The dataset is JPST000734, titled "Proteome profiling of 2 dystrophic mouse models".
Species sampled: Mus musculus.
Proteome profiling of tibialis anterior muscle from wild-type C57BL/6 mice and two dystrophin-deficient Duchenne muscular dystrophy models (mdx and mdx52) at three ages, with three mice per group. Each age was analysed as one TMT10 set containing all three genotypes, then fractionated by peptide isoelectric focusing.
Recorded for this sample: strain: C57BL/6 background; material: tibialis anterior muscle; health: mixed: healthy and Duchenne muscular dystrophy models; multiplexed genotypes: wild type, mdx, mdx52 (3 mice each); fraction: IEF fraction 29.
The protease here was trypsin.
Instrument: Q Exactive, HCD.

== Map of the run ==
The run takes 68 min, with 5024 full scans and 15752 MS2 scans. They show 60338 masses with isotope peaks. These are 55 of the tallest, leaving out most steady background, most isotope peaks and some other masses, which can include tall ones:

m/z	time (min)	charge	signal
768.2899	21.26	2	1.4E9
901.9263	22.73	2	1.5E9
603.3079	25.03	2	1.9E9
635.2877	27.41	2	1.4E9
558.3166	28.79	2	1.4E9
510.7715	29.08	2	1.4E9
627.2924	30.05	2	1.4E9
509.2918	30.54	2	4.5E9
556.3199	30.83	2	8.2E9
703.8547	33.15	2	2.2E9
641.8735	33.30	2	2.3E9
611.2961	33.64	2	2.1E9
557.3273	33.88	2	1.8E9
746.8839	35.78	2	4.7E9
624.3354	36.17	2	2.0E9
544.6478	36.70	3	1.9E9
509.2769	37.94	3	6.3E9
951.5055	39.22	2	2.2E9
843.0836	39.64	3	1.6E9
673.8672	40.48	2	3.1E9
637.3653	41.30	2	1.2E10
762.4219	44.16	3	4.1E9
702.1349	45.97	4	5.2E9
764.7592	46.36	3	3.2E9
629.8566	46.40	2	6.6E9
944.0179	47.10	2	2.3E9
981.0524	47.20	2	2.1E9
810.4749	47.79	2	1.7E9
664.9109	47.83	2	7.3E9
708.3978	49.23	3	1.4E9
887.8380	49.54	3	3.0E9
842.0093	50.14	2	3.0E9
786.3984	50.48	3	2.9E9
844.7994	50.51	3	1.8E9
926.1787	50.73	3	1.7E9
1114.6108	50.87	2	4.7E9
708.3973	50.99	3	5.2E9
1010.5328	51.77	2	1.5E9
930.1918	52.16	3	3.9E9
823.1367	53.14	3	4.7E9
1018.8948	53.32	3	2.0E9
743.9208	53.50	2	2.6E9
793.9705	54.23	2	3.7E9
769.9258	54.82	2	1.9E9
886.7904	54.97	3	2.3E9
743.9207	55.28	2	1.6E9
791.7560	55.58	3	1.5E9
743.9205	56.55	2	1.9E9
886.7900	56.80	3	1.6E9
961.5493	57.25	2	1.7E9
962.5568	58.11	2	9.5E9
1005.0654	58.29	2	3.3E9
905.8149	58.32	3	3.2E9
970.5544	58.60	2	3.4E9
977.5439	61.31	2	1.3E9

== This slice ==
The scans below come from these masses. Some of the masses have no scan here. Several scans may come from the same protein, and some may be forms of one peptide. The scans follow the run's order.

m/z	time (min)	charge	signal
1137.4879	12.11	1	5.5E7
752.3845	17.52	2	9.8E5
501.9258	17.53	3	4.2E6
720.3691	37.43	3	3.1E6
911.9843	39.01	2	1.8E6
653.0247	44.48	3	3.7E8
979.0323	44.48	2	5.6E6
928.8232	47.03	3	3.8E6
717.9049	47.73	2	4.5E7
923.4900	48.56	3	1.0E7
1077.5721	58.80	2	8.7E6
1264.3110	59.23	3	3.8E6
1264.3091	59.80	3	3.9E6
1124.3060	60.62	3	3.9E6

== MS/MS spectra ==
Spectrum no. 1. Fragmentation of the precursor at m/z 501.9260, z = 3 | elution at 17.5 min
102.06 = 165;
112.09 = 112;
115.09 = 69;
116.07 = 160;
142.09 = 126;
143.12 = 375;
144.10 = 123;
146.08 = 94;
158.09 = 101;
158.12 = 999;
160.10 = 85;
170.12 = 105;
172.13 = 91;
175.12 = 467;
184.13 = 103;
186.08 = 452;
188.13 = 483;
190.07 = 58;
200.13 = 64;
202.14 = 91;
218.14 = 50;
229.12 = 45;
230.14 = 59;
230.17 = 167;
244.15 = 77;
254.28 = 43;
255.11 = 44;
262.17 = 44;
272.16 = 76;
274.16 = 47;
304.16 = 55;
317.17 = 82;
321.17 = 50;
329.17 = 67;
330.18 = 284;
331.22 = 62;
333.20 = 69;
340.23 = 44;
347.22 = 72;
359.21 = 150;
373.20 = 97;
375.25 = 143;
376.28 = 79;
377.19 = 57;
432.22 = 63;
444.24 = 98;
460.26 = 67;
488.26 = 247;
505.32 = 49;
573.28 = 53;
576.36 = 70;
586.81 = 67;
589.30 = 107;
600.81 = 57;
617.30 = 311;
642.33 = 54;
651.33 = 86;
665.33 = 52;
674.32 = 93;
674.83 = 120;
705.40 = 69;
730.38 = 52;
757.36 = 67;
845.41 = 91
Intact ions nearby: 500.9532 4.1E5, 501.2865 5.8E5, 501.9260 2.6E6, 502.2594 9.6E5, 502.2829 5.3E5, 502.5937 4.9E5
Annotated peaks: 175.12 = y1+ +R | 304.16 = y2+ +E | 432.22 = y3+ +Q | 330.18 = y5++ +RA | 444.24 = y7++ +LD | 573.28 = y9++ +EE | 359.21 = b1+ +(+229.16)-E | 488.26 = b2+ +E | 617.30 = b3+ +E | 730.38 = b4+ +L | 845.41 = b5+ +D | 600.81 = b8++ +RAQ | 665.33 = b9++ +E | 158.09 = y1-NH3+ | 642.33 = y5-NH3+ | 757.36 = y6-NH3+ | 331.22 = a1+ | 460.26 = a2+ | 589.30 = a3+ | 102.06 = Imm-E | 112.09 = Imm-R-NH3 | 230.17 = tag ion
What it could be:
* (+229.16)-EEELDRAQER - secure, 99%
Source protein: Tropomyosin beta chain (Tpm2, P58774) (or a close relative)

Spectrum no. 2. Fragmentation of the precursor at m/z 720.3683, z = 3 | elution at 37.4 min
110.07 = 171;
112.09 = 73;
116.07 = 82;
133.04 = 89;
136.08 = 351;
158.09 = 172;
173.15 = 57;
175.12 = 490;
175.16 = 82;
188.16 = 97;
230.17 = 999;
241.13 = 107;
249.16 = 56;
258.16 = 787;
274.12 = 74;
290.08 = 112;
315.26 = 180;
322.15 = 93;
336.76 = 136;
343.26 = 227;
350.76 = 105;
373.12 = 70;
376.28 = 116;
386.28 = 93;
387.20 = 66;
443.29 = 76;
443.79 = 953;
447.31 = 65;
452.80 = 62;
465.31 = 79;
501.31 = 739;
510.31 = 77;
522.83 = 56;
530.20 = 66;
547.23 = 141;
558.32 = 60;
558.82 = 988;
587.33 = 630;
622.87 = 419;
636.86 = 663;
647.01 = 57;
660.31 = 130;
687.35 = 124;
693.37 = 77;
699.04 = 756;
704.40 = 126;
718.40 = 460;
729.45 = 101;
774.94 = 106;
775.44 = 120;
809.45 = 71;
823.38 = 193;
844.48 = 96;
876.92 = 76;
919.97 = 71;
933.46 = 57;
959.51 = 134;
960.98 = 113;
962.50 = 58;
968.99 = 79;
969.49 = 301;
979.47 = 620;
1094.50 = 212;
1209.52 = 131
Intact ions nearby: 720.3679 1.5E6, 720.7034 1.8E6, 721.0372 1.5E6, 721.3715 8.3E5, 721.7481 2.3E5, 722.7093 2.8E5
Annotated peaks: 175.12 = y1+ +R | 322.15 = y2+ +M(+15.99) | 343.26 = b1+ +(+229.16)-L | 350.76 = b2++ +K(+229.16) | 386.28 = b3++ +A | 443.79 = b4++ +D | 501.31 = b5++ +D | 558.82 = b6++ +D | 587.33 = b7++ +G | 636.86 = b8++ +V | 718.40 = b9++ +Y | 774.94 = b10++ +L | 158.09 = y1-NH3+ | 258.16 = y2-CH4SO+ | 387.20 = y3-CH4SO+ | 547.23 = y4-CH4SO+ | 660.31 = y5-CH4SO+ | 823.38 = y6-CH4SO+ | 979.47 = y8-CH4SO+ | 1094.50 = y9-CH4SO+ | 1209.52 = y10-CH4SO+ | 315.26 = a1+ | 699.04 = parent-CH4SO+++ | 274.12 = internal LC(+57.02) | 290.08 = internal C(+57.02)E | 112.09 = Imm-R-NH3 | 133.04 = Imm-C(cam) | 136.08 = Imm-Y | 230.17 = tag ion | 775.44 = b10++ isotope
What it could be:
* (+229.16)-LK(+229.16)ADDDGVYLC(+57.02)EM(+15.99)R - secure, 99%
Source protein: Obscurin-like protein 1 (Obsl1, D3YYU8)

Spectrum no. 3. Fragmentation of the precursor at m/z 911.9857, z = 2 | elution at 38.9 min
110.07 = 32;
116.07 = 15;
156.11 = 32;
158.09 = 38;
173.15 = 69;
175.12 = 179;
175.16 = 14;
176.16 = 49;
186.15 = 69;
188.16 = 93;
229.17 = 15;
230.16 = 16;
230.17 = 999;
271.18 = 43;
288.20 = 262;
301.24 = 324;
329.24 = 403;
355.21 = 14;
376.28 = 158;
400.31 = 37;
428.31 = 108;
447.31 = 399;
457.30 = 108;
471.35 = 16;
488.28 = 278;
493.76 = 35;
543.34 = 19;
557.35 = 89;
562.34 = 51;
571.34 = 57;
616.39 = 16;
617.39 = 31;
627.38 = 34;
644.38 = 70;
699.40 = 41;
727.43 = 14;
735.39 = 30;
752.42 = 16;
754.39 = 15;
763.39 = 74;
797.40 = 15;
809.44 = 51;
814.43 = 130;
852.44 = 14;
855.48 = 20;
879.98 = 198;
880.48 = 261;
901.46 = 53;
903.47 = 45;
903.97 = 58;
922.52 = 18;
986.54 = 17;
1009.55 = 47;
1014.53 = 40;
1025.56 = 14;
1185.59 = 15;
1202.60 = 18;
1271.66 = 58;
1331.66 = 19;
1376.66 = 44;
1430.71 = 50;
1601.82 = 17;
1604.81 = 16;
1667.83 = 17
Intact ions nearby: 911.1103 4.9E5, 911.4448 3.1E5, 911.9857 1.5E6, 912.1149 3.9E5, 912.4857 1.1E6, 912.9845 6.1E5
Annotated peaks: 376.28 = y1+ +K(+229.16) | 447.31 = y2+ +A | 562.34 = y3+ +D | 752.42 = y4+ +W(+3.99) | 809.44 = y5+ +G | 922.52 = y6+ +L | 1009.55 = y7+ +S | 329.24 = b1+ +(+229.16)-V | 457.30 = b2+ +Q | 571.34 = b3+ +N | 699.40 = b4+ +Q | 814.43 = b5+ +D | 901.46 = b6+ +S | 1014.53 = b7+ +L | 1376.66 = b10+ +GW(+3.99)D | 735.39 = y4-NH3+ | 797.40 = b5-NH3+ | 301.24 = a1+ | 543.34 = a3+ | 986.54 = a7+ | 903.47 = parent-NH3++ | 230.17 = tag ion | 903.97 = parent-NH3++ isotope
What it could be:
* (+229.16)-VQNQDSLGW(+3.99)DAK(+229.16) - probable, 90%
Source protein: Iron-sulfur clusters transporter ABCB7, mitochondrial (Abcb7, Q61102)

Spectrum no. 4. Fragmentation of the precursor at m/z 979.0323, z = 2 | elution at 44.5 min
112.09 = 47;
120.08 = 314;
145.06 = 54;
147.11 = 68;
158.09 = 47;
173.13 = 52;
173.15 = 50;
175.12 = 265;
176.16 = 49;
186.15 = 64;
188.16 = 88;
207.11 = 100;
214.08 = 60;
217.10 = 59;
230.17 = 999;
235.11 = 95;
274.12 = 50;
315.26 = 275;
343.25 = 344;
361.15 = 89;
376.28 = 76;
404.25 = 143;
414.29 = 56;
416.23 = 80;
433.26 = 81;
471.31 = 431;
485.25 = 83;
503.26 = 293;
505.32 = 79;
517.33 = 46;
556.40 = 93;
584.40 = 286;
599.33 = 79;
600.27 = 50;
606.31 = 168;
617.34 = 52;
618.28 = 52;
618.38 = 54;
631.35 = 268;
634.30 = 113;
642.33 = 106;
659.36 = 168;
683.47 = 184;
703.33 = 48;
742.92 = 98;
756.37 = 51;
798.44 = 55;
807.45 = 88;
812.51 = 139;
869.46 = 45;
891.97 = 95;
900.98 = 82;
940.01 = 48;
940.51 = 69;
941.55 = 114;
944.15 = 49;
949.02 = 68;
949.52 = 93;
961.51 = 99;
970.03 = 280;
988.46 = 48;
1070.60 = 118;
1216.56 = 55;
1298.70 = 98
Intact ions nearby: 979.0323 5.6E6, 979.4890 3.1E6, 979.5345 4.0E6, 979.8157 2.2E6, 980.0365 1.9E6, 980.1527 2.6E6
Against scan 1, this peptide measures about 453.29 Da heavier. Shared peaks include that scan's y1+. Shifted by that mass, divided by the ion's charge: scan 1's b1+ to 812.51 (b5+ here), b2+ to 941.55 (b6+ here), b3+ to 1070.60 (b7+ here), b5+ to 1298.70 (b9+ here), b9++ to 891.97 (b13++ here).
Annotated peaks: 175.12 = y1+ +R | 503.26 = y4+ +AQE | 659.36 = y5+ +R | 343.25 = b1+ +(+229.16)-I | 471.31 = b2+ +Q | 584.40 = b3+ +L | 683.47 = b4+ +V | 812.51 = b5+ +E | 941.55 = b6+ +E | 1070.60 = b7+ +E | 1298.70 = b9+ +LD | 891.97 = b13++ | 158.09 = y1-NH3+ | 485.25 = y4-H2O+ | 642.33 = y5-NH3+ | 756.37 = y6-H2O+ | 869.46 = y7-H2O+ | 315.26 = a1+ | 556.40 = a3+ | 970.03 = parent-H2O++ | 112.09 = Imm-R-NH3 | 230.17 = tag ion
What it could be:
* (+229.16)-IQLVEEELDRAQER - secure, 99%
Source protein: Tropomyosin beta chain (Tpm2, P58774) (or a close relative)

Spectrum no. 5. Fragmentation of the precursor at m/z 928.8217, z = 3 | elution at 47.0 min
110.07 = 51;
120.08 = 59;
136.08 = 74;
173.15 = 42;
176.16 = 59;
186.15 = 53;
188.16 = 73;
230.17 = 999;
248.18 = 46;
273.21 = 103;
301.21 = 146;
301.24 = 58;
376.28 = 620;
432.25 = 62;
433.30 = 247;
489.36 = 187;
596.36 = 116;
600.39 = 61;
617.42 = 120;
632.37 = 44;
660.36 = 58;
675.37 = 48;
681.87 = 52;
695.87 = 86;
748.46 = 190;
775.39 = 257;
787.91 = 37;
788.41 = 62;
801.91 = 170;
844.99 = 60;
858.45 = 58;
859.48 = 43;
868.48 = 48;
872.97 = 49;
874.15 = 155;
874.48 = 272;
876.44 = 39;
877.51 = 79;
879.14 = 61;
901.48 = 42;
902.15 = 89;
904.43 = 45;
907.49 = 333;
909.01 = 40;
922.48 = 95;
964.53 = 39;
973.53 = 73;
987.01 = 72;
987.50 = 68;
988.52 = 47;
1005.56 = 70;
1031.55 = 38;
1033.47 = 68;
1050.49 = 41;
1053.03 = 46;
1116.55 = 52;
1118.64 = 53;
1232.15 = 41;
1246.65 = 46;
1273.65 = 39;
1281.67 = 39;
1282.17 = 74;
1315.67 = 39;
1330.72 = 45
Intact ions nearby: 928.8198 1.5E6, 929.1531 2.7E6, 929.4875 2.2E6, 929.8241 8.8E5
Annotated peaks: 376.28 = y1+ +K(+229.16) | 489.36 = y2+ +L | 617.42 = y3+ +Q | 748.46 = y4+ +M | 877.51 = y5+ +E | 1005.56 = y6+ +Q | 1118.64 = y7+ +L | 301.21 = b1+ +(+229.16)-A | 432.25 = b2+ +M | 660.36 = b3+ +K(+100.02) | 775.39 = b4+ +D | 904.43 = b5+ +E | 1033.47 = b6+ +E | 695.87 = b7++ +K(+229.16) | 600.39 = y3-NH3+ | 859.48 = y5-H2O+ | 1330.72 = y9-CH4SO+ | 273.21 = a1+ | 632.37 = a3+ | 876.44 = a5+ | 907.49 = parent-CH4SO+++ | 230.17 = tag ion
What it could be:
* (+229.16)-AMK(+100.02)DEEK(+229.16)M(+15.99)ELQEMQLK(+229.16) - probable, 90%
Source protein: Tropomyosin beta chain (Tpm2, P58774)

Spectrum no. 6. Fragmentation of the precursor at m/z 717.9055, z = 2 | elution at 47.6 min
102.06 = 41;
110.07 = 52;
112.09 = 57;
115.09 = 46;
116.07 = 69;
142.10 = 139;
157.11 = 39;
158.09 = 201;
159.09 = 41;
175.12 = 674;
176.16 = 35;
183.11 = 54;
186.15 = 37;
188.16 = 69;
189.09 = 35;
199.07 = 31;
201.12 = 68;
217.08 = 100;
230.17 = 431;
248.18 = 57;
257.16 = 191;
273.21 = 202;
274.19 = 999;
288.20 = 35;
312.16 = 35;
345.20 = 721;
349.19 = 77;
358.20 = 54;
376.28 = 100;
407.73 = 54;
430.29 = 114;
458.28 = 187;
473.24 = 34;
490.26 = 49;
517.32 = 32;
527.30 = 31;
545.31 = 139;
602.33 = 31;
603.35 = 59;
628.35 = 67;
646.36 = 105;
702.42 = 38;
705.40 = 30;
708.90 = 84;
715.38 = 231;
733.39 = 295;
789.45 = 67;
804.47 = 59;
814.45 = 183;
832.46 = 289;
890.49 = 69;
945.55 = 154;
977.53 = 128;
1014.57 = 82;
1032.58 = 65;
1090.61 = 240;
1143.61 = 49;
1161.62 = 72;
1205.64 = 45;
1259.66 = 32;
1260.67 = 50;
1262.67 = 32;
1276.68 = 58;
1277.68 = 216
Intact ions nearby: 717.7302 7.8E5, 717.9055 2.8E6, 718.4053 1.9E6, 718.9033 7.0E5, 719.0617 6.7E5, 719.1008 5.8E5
Annotated peaks: 175.12 = y1+ +R | 274.19 = y2+ +V | 490.26 = y4+ +SE | 603.35 = y5+ +L | 702.42 = y6+ +V | 789.45 = y7+ +S | 890.49 = y8+ +T | 977.53 = y9+ +S | 1090.61 = y10+ +L | 345.20 = b1+ +(+229.16)-D | 458.28 = b2+ +L | 545.31 = b3+ +S | 646.36 = b4+ +T | 733.39 = b5+ +S | 832.46 = b6+ +V | 945.55 = b7+ +L | 1032.58 = b8+ +S | 1161.62 = b9+ +E | 157.11 = y1-H2O+ | 158.09 = y1-NH3+ | 257.16 = y2-NH3+ | 473.24 = y4-NH3+ | 527.30 = b3-H2O+ | 628.35 = b4-H2O+ | 715.38 = b5-H2O+ | 814.45 = b6-H2O+ | 1014.57 = b8-H2O+ | 1143.61 = b9-H2O+ | 430.29 = a2+ | 517.32 = a3+ | 705.40 = a5+ | 804.47 = a6+ | 708.90 = parent-H2O++ | 183.11 = internal LS-H2O | 189.09 = internal ST | 199.07 = internal SE-H2O | 201.12 = internal LS | 217.08 = internal SE | 102.06 = Imm-E | 112.09 = Imm-R-NH3 | 230.17 = tag ion
What it could be:
* (+229.16)-DLSTSVLSEVR - secure, 99%
Source protein: Immunity-related GTPase family M protein 1 (Irgm1, Q60766)

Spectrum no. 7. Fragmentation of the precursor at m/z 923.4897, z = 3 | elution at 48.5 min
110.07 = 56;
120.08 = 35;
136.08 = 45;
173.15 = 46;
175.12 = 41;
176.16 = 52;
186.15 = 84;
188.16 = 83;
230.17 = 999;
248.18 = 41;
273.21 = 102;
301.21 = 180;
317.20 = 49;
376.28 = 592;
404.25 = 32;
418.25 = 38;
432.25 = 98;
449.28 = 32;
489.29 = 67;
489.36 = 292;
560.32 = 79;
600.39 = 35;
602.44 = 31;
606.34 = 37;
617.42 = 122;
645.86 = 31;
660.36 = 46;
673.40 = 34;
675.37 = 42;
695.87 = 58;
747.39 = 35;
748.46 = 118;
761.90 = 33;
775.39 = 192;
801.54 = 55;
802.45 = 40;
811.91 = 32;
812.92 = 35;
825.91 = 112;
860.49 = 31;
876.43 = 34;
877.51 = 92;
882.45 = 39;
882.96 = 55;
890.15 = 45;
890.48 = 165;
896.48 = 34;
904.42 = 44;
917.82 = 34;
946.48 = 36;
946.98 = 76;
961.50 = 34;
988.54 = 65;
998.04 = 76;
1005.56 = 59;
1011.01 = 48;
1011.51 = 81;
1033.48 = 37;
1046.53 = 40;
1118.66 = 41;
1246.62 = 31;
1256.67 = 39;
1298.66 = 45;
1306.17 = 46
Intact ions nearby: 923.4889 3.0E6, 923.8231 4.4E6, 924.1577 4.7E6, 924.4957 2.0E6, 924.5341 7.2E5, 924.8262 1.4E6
Against scan 5, the neutral mass is about 16.00 Da lighter. The peaks in common include that scan's b7++, y1+, y2+, y3+, y4+, y5+, y6+ and y7+.
Annotated peaks: 376.28 = y1+ +K(+229.16) | 489.36 = y2+ +L | 617.42 = y3+ +Q | 748.46 = y4+ +M | 877.51 = y5+ +E | 1005.56 = y6+ +Q | 1118.66 = y7+ +L | 301.21 = b1+ +(+229.16)-A | 432.25 = b2+ +M | 660.36 = b3+ +K(+100.02) | 775.39 = b4+ +D | 904.42 = b5+ +E | 1033.48 = b6+ +E | 695.87 = b7++ +K(+229.16) | 825.91 = b9++ +ME | 882.45 = b10++ +L | 946.48 = b11++ +Q | 1011.01 = b12++ +E | 600.39 = y3-NH3+ | 988.54 = y6-NH3+ | 273.21 = a1+ | 404.25 = a2+ | 747.39 = a4+ | 876.43 = a5+ | 917.82 = parent-NH3+++ | 230.17 = tag ion | 882.96 = b10++ isotope | 946.98 = b11++ isotope | 1011.51 = b12++ isotope
What it could be:
* (+229.16)-AMK(+100.02)DEEK(+229.16)MELQEMQLK(+229.16) - probable, 90%
Source protein: Tropomyosin beta chain (Tpm2, P58774)

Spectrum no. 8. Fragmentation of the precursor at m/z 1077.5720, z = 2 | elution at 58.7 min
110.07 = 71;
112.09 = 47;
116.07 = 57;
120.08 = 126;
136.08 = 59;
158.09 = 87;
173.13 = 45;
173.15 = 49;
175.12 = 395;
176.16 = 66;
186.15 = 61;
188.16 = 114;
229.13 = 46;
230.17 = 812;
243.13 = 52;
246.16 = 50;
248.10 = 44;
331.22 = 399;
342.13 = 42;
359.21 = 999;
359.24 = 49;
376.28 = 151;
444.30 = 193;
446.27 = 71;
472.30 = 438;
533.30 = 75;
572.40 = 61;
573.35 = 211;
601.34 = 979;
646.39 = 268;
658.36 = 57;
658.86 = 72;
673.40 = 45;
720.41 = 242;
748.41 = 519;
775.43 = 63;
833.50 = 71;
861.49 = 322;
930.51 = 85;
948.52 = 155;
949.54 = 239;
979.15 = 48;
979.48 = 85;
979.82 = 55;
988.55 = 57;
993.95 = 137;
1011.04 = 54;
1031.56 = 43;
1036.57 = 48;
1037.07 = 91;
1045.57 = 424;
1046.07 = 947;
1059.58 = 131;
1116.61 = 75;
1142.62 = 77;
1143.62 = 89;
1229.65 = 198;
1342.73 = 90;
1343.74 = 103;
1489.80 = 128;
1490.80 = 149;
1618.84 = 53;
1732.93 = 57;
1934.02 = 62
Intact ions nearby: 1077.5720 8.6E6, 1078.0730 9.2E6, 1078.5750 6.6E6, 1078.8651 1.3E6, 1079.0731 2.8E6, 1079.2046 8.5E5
Annotated peaks: 175.12 = y1+ +R | 246.16 = y2+ +A | 359.24 = y3+ +L | 446.27 = y4+ +S | 533.30 = y5+ +S | 646.39 = y6+ +L | 775.43 = y7+ +E | 988.55 = y9+ +NV | 1059.58 = y10+ +A | 359.21 = b1+ +(+229.16)-E | 472.30 = b2+ +L | 601.34 = b3+ +E | 748.41 = b4+ +F | 861.49 = b5+ +L | 948.52 = b6+ +S | 158.09 = y1-NH3+ | 229.13 = y2-NH3+ | 1142.62 = y11-CH4SO+ | 1229.65 = y12-CH4SO+ | 1342.73 = y13-CH4SO+ | 1489.80 = y14-CH4SO+ | 1618.84 = y15-CH4SO+ | 930.51 = b6-H2O+ | 1031.56 = b7-CH4SO+ | 331.22 = a1+ | 444.30 = a2+ | 573.35 = a3+ | 720.41 = a4+ | 833.50 = a5+ | 1045.57 = parent-CH4SO++ | 243.13 = internal LE | 112.09 = Imm-R-NH3 | 120.08 = Imm-F | 230.17 = tag ion | 1046.07 = parent-CH4SO++ isotope | 1143.62 = y11-CH4SO+ isotope | 1343.74 = y13-CH4SO+ isotope | 1490.80 = y14-CH4SO+ isotope
What it could be:
* (+229.16)-ELEFLSM(+15.99)ANVELSSLAR - secure, 99%
Source protein: Acidic leucine-rich nuclear phosphoprotein 32 family member E (Anp32e, P97822)

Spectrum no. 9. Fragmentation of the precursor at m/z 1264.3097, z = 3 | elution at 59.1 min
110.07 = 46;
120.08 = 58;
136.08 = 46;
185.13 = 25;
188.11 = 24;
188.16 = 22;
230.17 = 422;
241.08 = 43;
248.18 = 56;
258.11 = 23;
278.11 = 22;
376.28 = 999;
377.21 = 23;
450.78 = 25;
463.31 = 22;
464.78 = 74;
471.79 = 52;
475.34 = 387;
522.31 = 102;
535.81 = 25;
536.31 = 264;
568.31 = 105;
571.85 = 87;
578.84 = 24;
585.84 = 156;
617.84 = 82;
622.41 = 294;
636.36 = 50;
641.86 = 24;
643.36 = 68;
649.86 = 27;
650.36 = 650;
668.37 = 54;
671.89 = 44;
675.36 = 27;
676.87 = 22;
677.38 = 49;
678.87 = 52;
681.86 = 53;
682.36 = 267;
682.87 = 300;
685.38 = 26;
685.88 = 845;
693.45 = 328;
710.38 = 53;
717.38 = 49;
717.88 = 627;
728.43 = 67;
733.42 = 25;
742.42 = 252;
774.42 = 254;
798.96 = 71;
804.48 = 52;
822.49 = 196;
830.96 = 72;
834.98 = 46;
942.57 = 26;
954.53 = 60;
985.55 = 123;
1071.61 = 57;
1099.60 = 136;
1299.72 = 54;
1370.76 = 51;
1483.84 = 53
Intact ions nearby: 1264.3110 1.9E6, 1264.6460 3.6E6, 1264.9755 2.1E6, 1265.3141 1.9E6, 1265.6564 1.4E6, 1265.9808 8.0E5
Annotated peaks: 376.28 = y1+ +K(+229.16) | 475.34 = y2+ +V | 622.41 = y3+ +F | 693.45 = y4+ +A | 822.49 = y5+ +E | 985.55 = y6+ +Y | 1099.60 = y7+ +N | 377.21 = b1+ +(+229.16)-M(+15.99) | 568.31 = b5++ | 617.84 = b6++ +V | 682.36 = b7++ +E | 717.88 = b8++ +A | 774.42 = b9++ +L | 830.96 = b10++ +L | 804.48 = y5-H2O+ | 942.57 = b4-CH4SO+ | 1071.61 = b5-CH4SO+ | 1299.72 = b7-CH4SO+ | 1370.76 = b8-CH4SO+ | 1483.84 = b9-CH4SO+ | 185.13 = internal AL | 258.11 = internal QE | 278.11 = internal NY | 120.08 = Imm-F | 136.08 = Imm-Y | 230.17 = tag ion | 682.87 = b7++ isotope
What it could be:
* (+229.16)-M(+15.99)K(+229.16)EE(+14.02)EVEALLAGQEDSNGC(+57.02)INYEAFVK(+229.16) - outside chance, 30%
* (+229.16)-M(+15.99)K(+229.16)E(+14.02)EEVEALLAGQEDSNGC(+57.02)INYEAFVK(+229.16) - outside chance, 30%
* (+229.16)-M(+15.99)K(+229.16)EEE(+14.02)VEALLAGQEDSNGC(+57.02)INYEAFVK(+229.16) - outside chance, 30%
The site of the modification is ambiguous.
Source protein: Myosin light chain 1/3, skeletal muscle isoform (Myl1, P05977)

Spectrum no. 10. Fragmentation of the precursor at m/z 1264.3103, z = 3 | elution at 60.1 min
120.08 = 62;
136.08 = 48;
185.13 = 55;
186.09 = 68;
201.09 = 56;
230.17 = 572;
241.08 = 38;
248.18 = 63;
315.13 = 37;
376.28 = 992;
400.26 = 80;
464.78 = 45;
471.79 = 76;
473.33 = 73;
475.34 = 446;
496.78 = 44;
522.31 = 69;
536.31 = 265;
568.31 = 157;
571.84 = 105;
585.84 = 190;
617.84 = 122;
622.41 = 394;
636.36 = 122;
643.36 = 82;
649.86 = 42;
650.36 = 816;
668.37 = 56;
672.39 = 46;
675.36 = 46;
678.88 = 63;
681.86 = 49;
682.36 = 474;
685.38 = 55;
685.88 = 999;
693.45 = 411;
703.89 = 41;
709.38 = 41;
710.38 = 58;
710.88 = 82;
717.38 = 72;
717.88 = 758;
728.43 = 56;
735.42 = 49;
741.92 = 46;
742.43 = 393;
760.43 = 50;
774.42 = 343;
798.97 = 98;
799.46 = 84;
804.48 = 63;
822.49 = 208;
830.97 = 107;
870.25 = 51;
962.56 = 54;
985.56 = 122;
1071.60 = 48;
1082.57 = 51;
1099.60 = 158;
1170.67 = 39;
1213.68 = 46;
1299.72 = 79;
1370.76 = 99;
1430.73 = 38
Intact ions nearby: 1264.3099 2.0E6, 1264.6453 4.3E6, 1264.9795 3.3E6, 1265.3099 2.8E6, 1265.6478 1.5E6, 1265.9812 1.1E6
Annotated peaks: 376.28 = y1+ +K(+229.16) | 475.34 = y2+ +V | 622.41 = y3+ +F | 693.45 = y4+ +A | 822.49 = y5+ +E | 985.56 = y6+ +Y | 1099.60 = y7+ +N | 496.78 = b4++ | 568.31 = b5++ +E(+14.02) | 617.84 = b6++ +V | 682.36 = b7++ +E | 717.88 = b8++ +A | 774.42 = b9++ +L | 830.97 = b10++ +L | 804.48 = y5-H2O+ | 1082.57 = y7-NH3+ | 1071.60 = b5-CH4SO+ | 1299.72 = b7-CH4SO+ | 1370.76 = b8-CH4SO+ | 185.13 = internal AL | 186.09 = internal GQ | 201.09 = internal EA | 315.13 = internal GQE | 120.08 = Imm-F | 136.08 = Imm-Y | 230.17 = tag ion
What it could be:
* (+229.16)-M(+15.99)K(+229.16)EEE(+14.02)VEALLAGQEDSNGC(+57.02)INYEAFVK(+229.16) - favoured, 65%
* (+229.16)-M(+15.99)K(+229.16)EE(+14.02)EVEALLAGQEDSNGC(+57.02)INYEAFVK(+229.16) - outside chance, 15%
* (+229.16)-M(+15.99)K(+229.16)E(+14.02)EEVEALLAGQEDSNGC(+57.02)INYEAFVK(+229.16) - outside chance, 15%
The site of the modification is ambiguous.
Source protein: Myosin light chain 1/3, skeletal muscle isoform (Myl1, P05977)

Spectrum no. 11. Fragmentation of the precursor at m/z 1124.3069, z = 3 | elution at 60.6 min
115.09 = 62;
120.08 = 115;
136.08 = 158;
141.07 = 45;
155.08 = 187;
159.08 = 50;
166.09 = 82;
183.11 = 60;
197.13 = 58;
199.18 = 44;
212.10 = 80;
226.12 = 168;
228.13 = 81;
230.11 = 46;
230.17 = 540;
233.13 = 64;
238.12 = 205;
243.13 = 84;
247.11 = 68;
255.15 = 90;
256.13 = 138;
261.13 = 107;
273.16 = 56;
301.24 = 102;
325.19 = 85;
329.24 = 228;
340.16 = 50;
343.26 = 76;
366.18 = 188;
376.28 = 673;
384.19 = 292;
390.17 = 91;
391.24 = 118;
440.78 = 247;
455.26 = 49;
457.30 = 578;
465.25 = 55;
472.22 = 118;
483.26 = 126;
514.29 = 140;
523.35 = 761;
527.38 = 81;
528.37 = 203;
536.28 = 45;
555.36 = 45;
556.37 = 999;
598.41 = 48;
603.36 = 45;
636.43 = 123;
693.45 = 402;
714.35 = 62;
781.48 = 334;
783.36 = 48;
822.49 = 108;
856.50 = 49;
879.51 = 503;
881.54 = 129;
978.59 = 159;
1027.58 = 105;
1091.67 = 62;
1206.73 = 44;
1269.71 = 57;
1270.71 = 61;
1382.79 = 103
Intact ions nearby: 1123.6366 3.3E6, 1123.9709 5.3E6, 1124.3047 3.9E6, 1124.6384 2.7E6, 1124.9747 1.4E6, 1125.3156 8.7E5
Annotated peaks: 376.28 = y1+ +K(+229.16) | 523.35 = y2+ +F | 636.43 = y3+ +I | 693.45 = y4+ +G | 822.49 = y5+ +E | 879.51 = y6+ +G | 978.59 = y7+ +V | 1091.67 = y8+ +L | 329.24 = b1+ +(+229.16)-V | 457.30 = b2+ +Q | 556.37 = b3+ +V | 781.48 = b5+ +PQ | 1027.58 = b7+ +VM(+15.99) | 1269.71 = b9+ +LE | 1382.79 = b10+ +L | 301.24 = a1+ | 528.37 = a3+ | 141.07 = internal GT-H2O | 155.08 = internal PG | 159.08 = internal GT | 197.13 = internal VP | 212.10 = internal TQ-H2O | 226.12 = internal PQ | 228.13 = internal QV | 230.11 = internal TQ | 233.13 = internal M(+15.99)L-CO | 238.12 = internal PGT-H2O | 243.13 = internal LE | 247.11 = internal VM(+15.99) | 256.13 = internal PGT | 261.13 = internal M(+15.99)L | 325.19 = internal QVP | 384.19 = internal PGTQ | 390.17 = internal M(+15.99)LE | 472.22 = internal PQVM(+15.99) | 483.26 = internal PGTQV | 714.35 = internal PQVM(+15.99)LE | 120.08 = Imm-F | 230.17 = tag ion | 1270.71 = b9+ isotope
What it could be:
* (+229.16)-VQVPQVM(+15.99)LELPGTQVAGGDLLVGEGIFK(+229.16) at M+2 - secure, 99%
Source protein: Periaxin (Prx, O55103)

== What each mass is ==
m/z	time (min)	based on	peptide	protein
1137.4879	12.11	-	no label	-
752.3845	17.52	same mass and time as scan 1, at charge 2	(+229.16)-EEELDRAQER	Tpm2 (or a close relative)
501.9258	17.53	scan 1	(+229.16)-EEELDRAQER	Tpm2 (or a close relative)
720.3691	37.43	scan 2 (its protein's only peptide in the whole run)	(+229.16)-LK(+229.16)ADDDGVYLC(+57.02)EM(+15.99)R	Obsl1 (rests on one peptide)
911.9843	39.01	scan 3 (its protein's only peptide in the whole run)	(+229.16)-VQNQDSLGW(+3.99)DAK(+229.16)	Abcb7 (rests on one peptide)
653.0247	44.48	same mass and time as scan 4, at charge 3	(+229.16)-IQLVEEELDRAQER	Tpm2 (or a close relative)
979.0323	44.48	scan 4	(+229.16)-IQLVEEELDRAQER	Tpm2 (or a close relative)
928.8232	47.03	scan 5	(+229.16)-AMK(+100.02)DEEK(+229.16)M(+15.99)ELQEMQLK(+229.16)	Tpm2
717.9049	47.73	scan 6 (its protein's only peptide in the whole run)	(+229.16)-DLSTSVLSEVR	Irgm1 (rests on one peptide)
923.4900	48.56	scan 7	(+229.16)-AMK(+100.02)DEEK(+229.16)MELQEMQLK(+229.16)	Tpm2
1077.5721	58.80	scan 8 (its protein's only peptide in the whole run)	(+229.16)-ELEFLSM(+15.99)ANVELSSLAR	Anp32e (rests on one peptide)
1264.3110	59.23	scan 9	(+229.16)-M(+15.99)K(+229.16)EE(+14.02)EVEALLAGQEDSNGC(+57.02)INYEAFVK(+229.16) (site uncertain)	Myl1
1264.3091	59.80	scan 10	(+229.16)-M(+15.99)K(+229.16)EEE(+14.02)VEALLAGQEDSNGC(+57.02)INYEAFVK(+229.16) (site uncertain)	Myl1
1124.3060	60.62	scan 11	(+229.16)-VQVPQVM(+15.99)LELPGTQVAGGDLLVGEGIFK(+229.16) at M+2	Prx

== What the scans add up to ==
- Scans 1, 4, 5 and 7: 3 peptides of Tropomyosin beta chain (Tpm2, P58774). These scans cover residues 92-105 and 134-149 of its 284 residues. 2 of the peptides could also come from a close relative.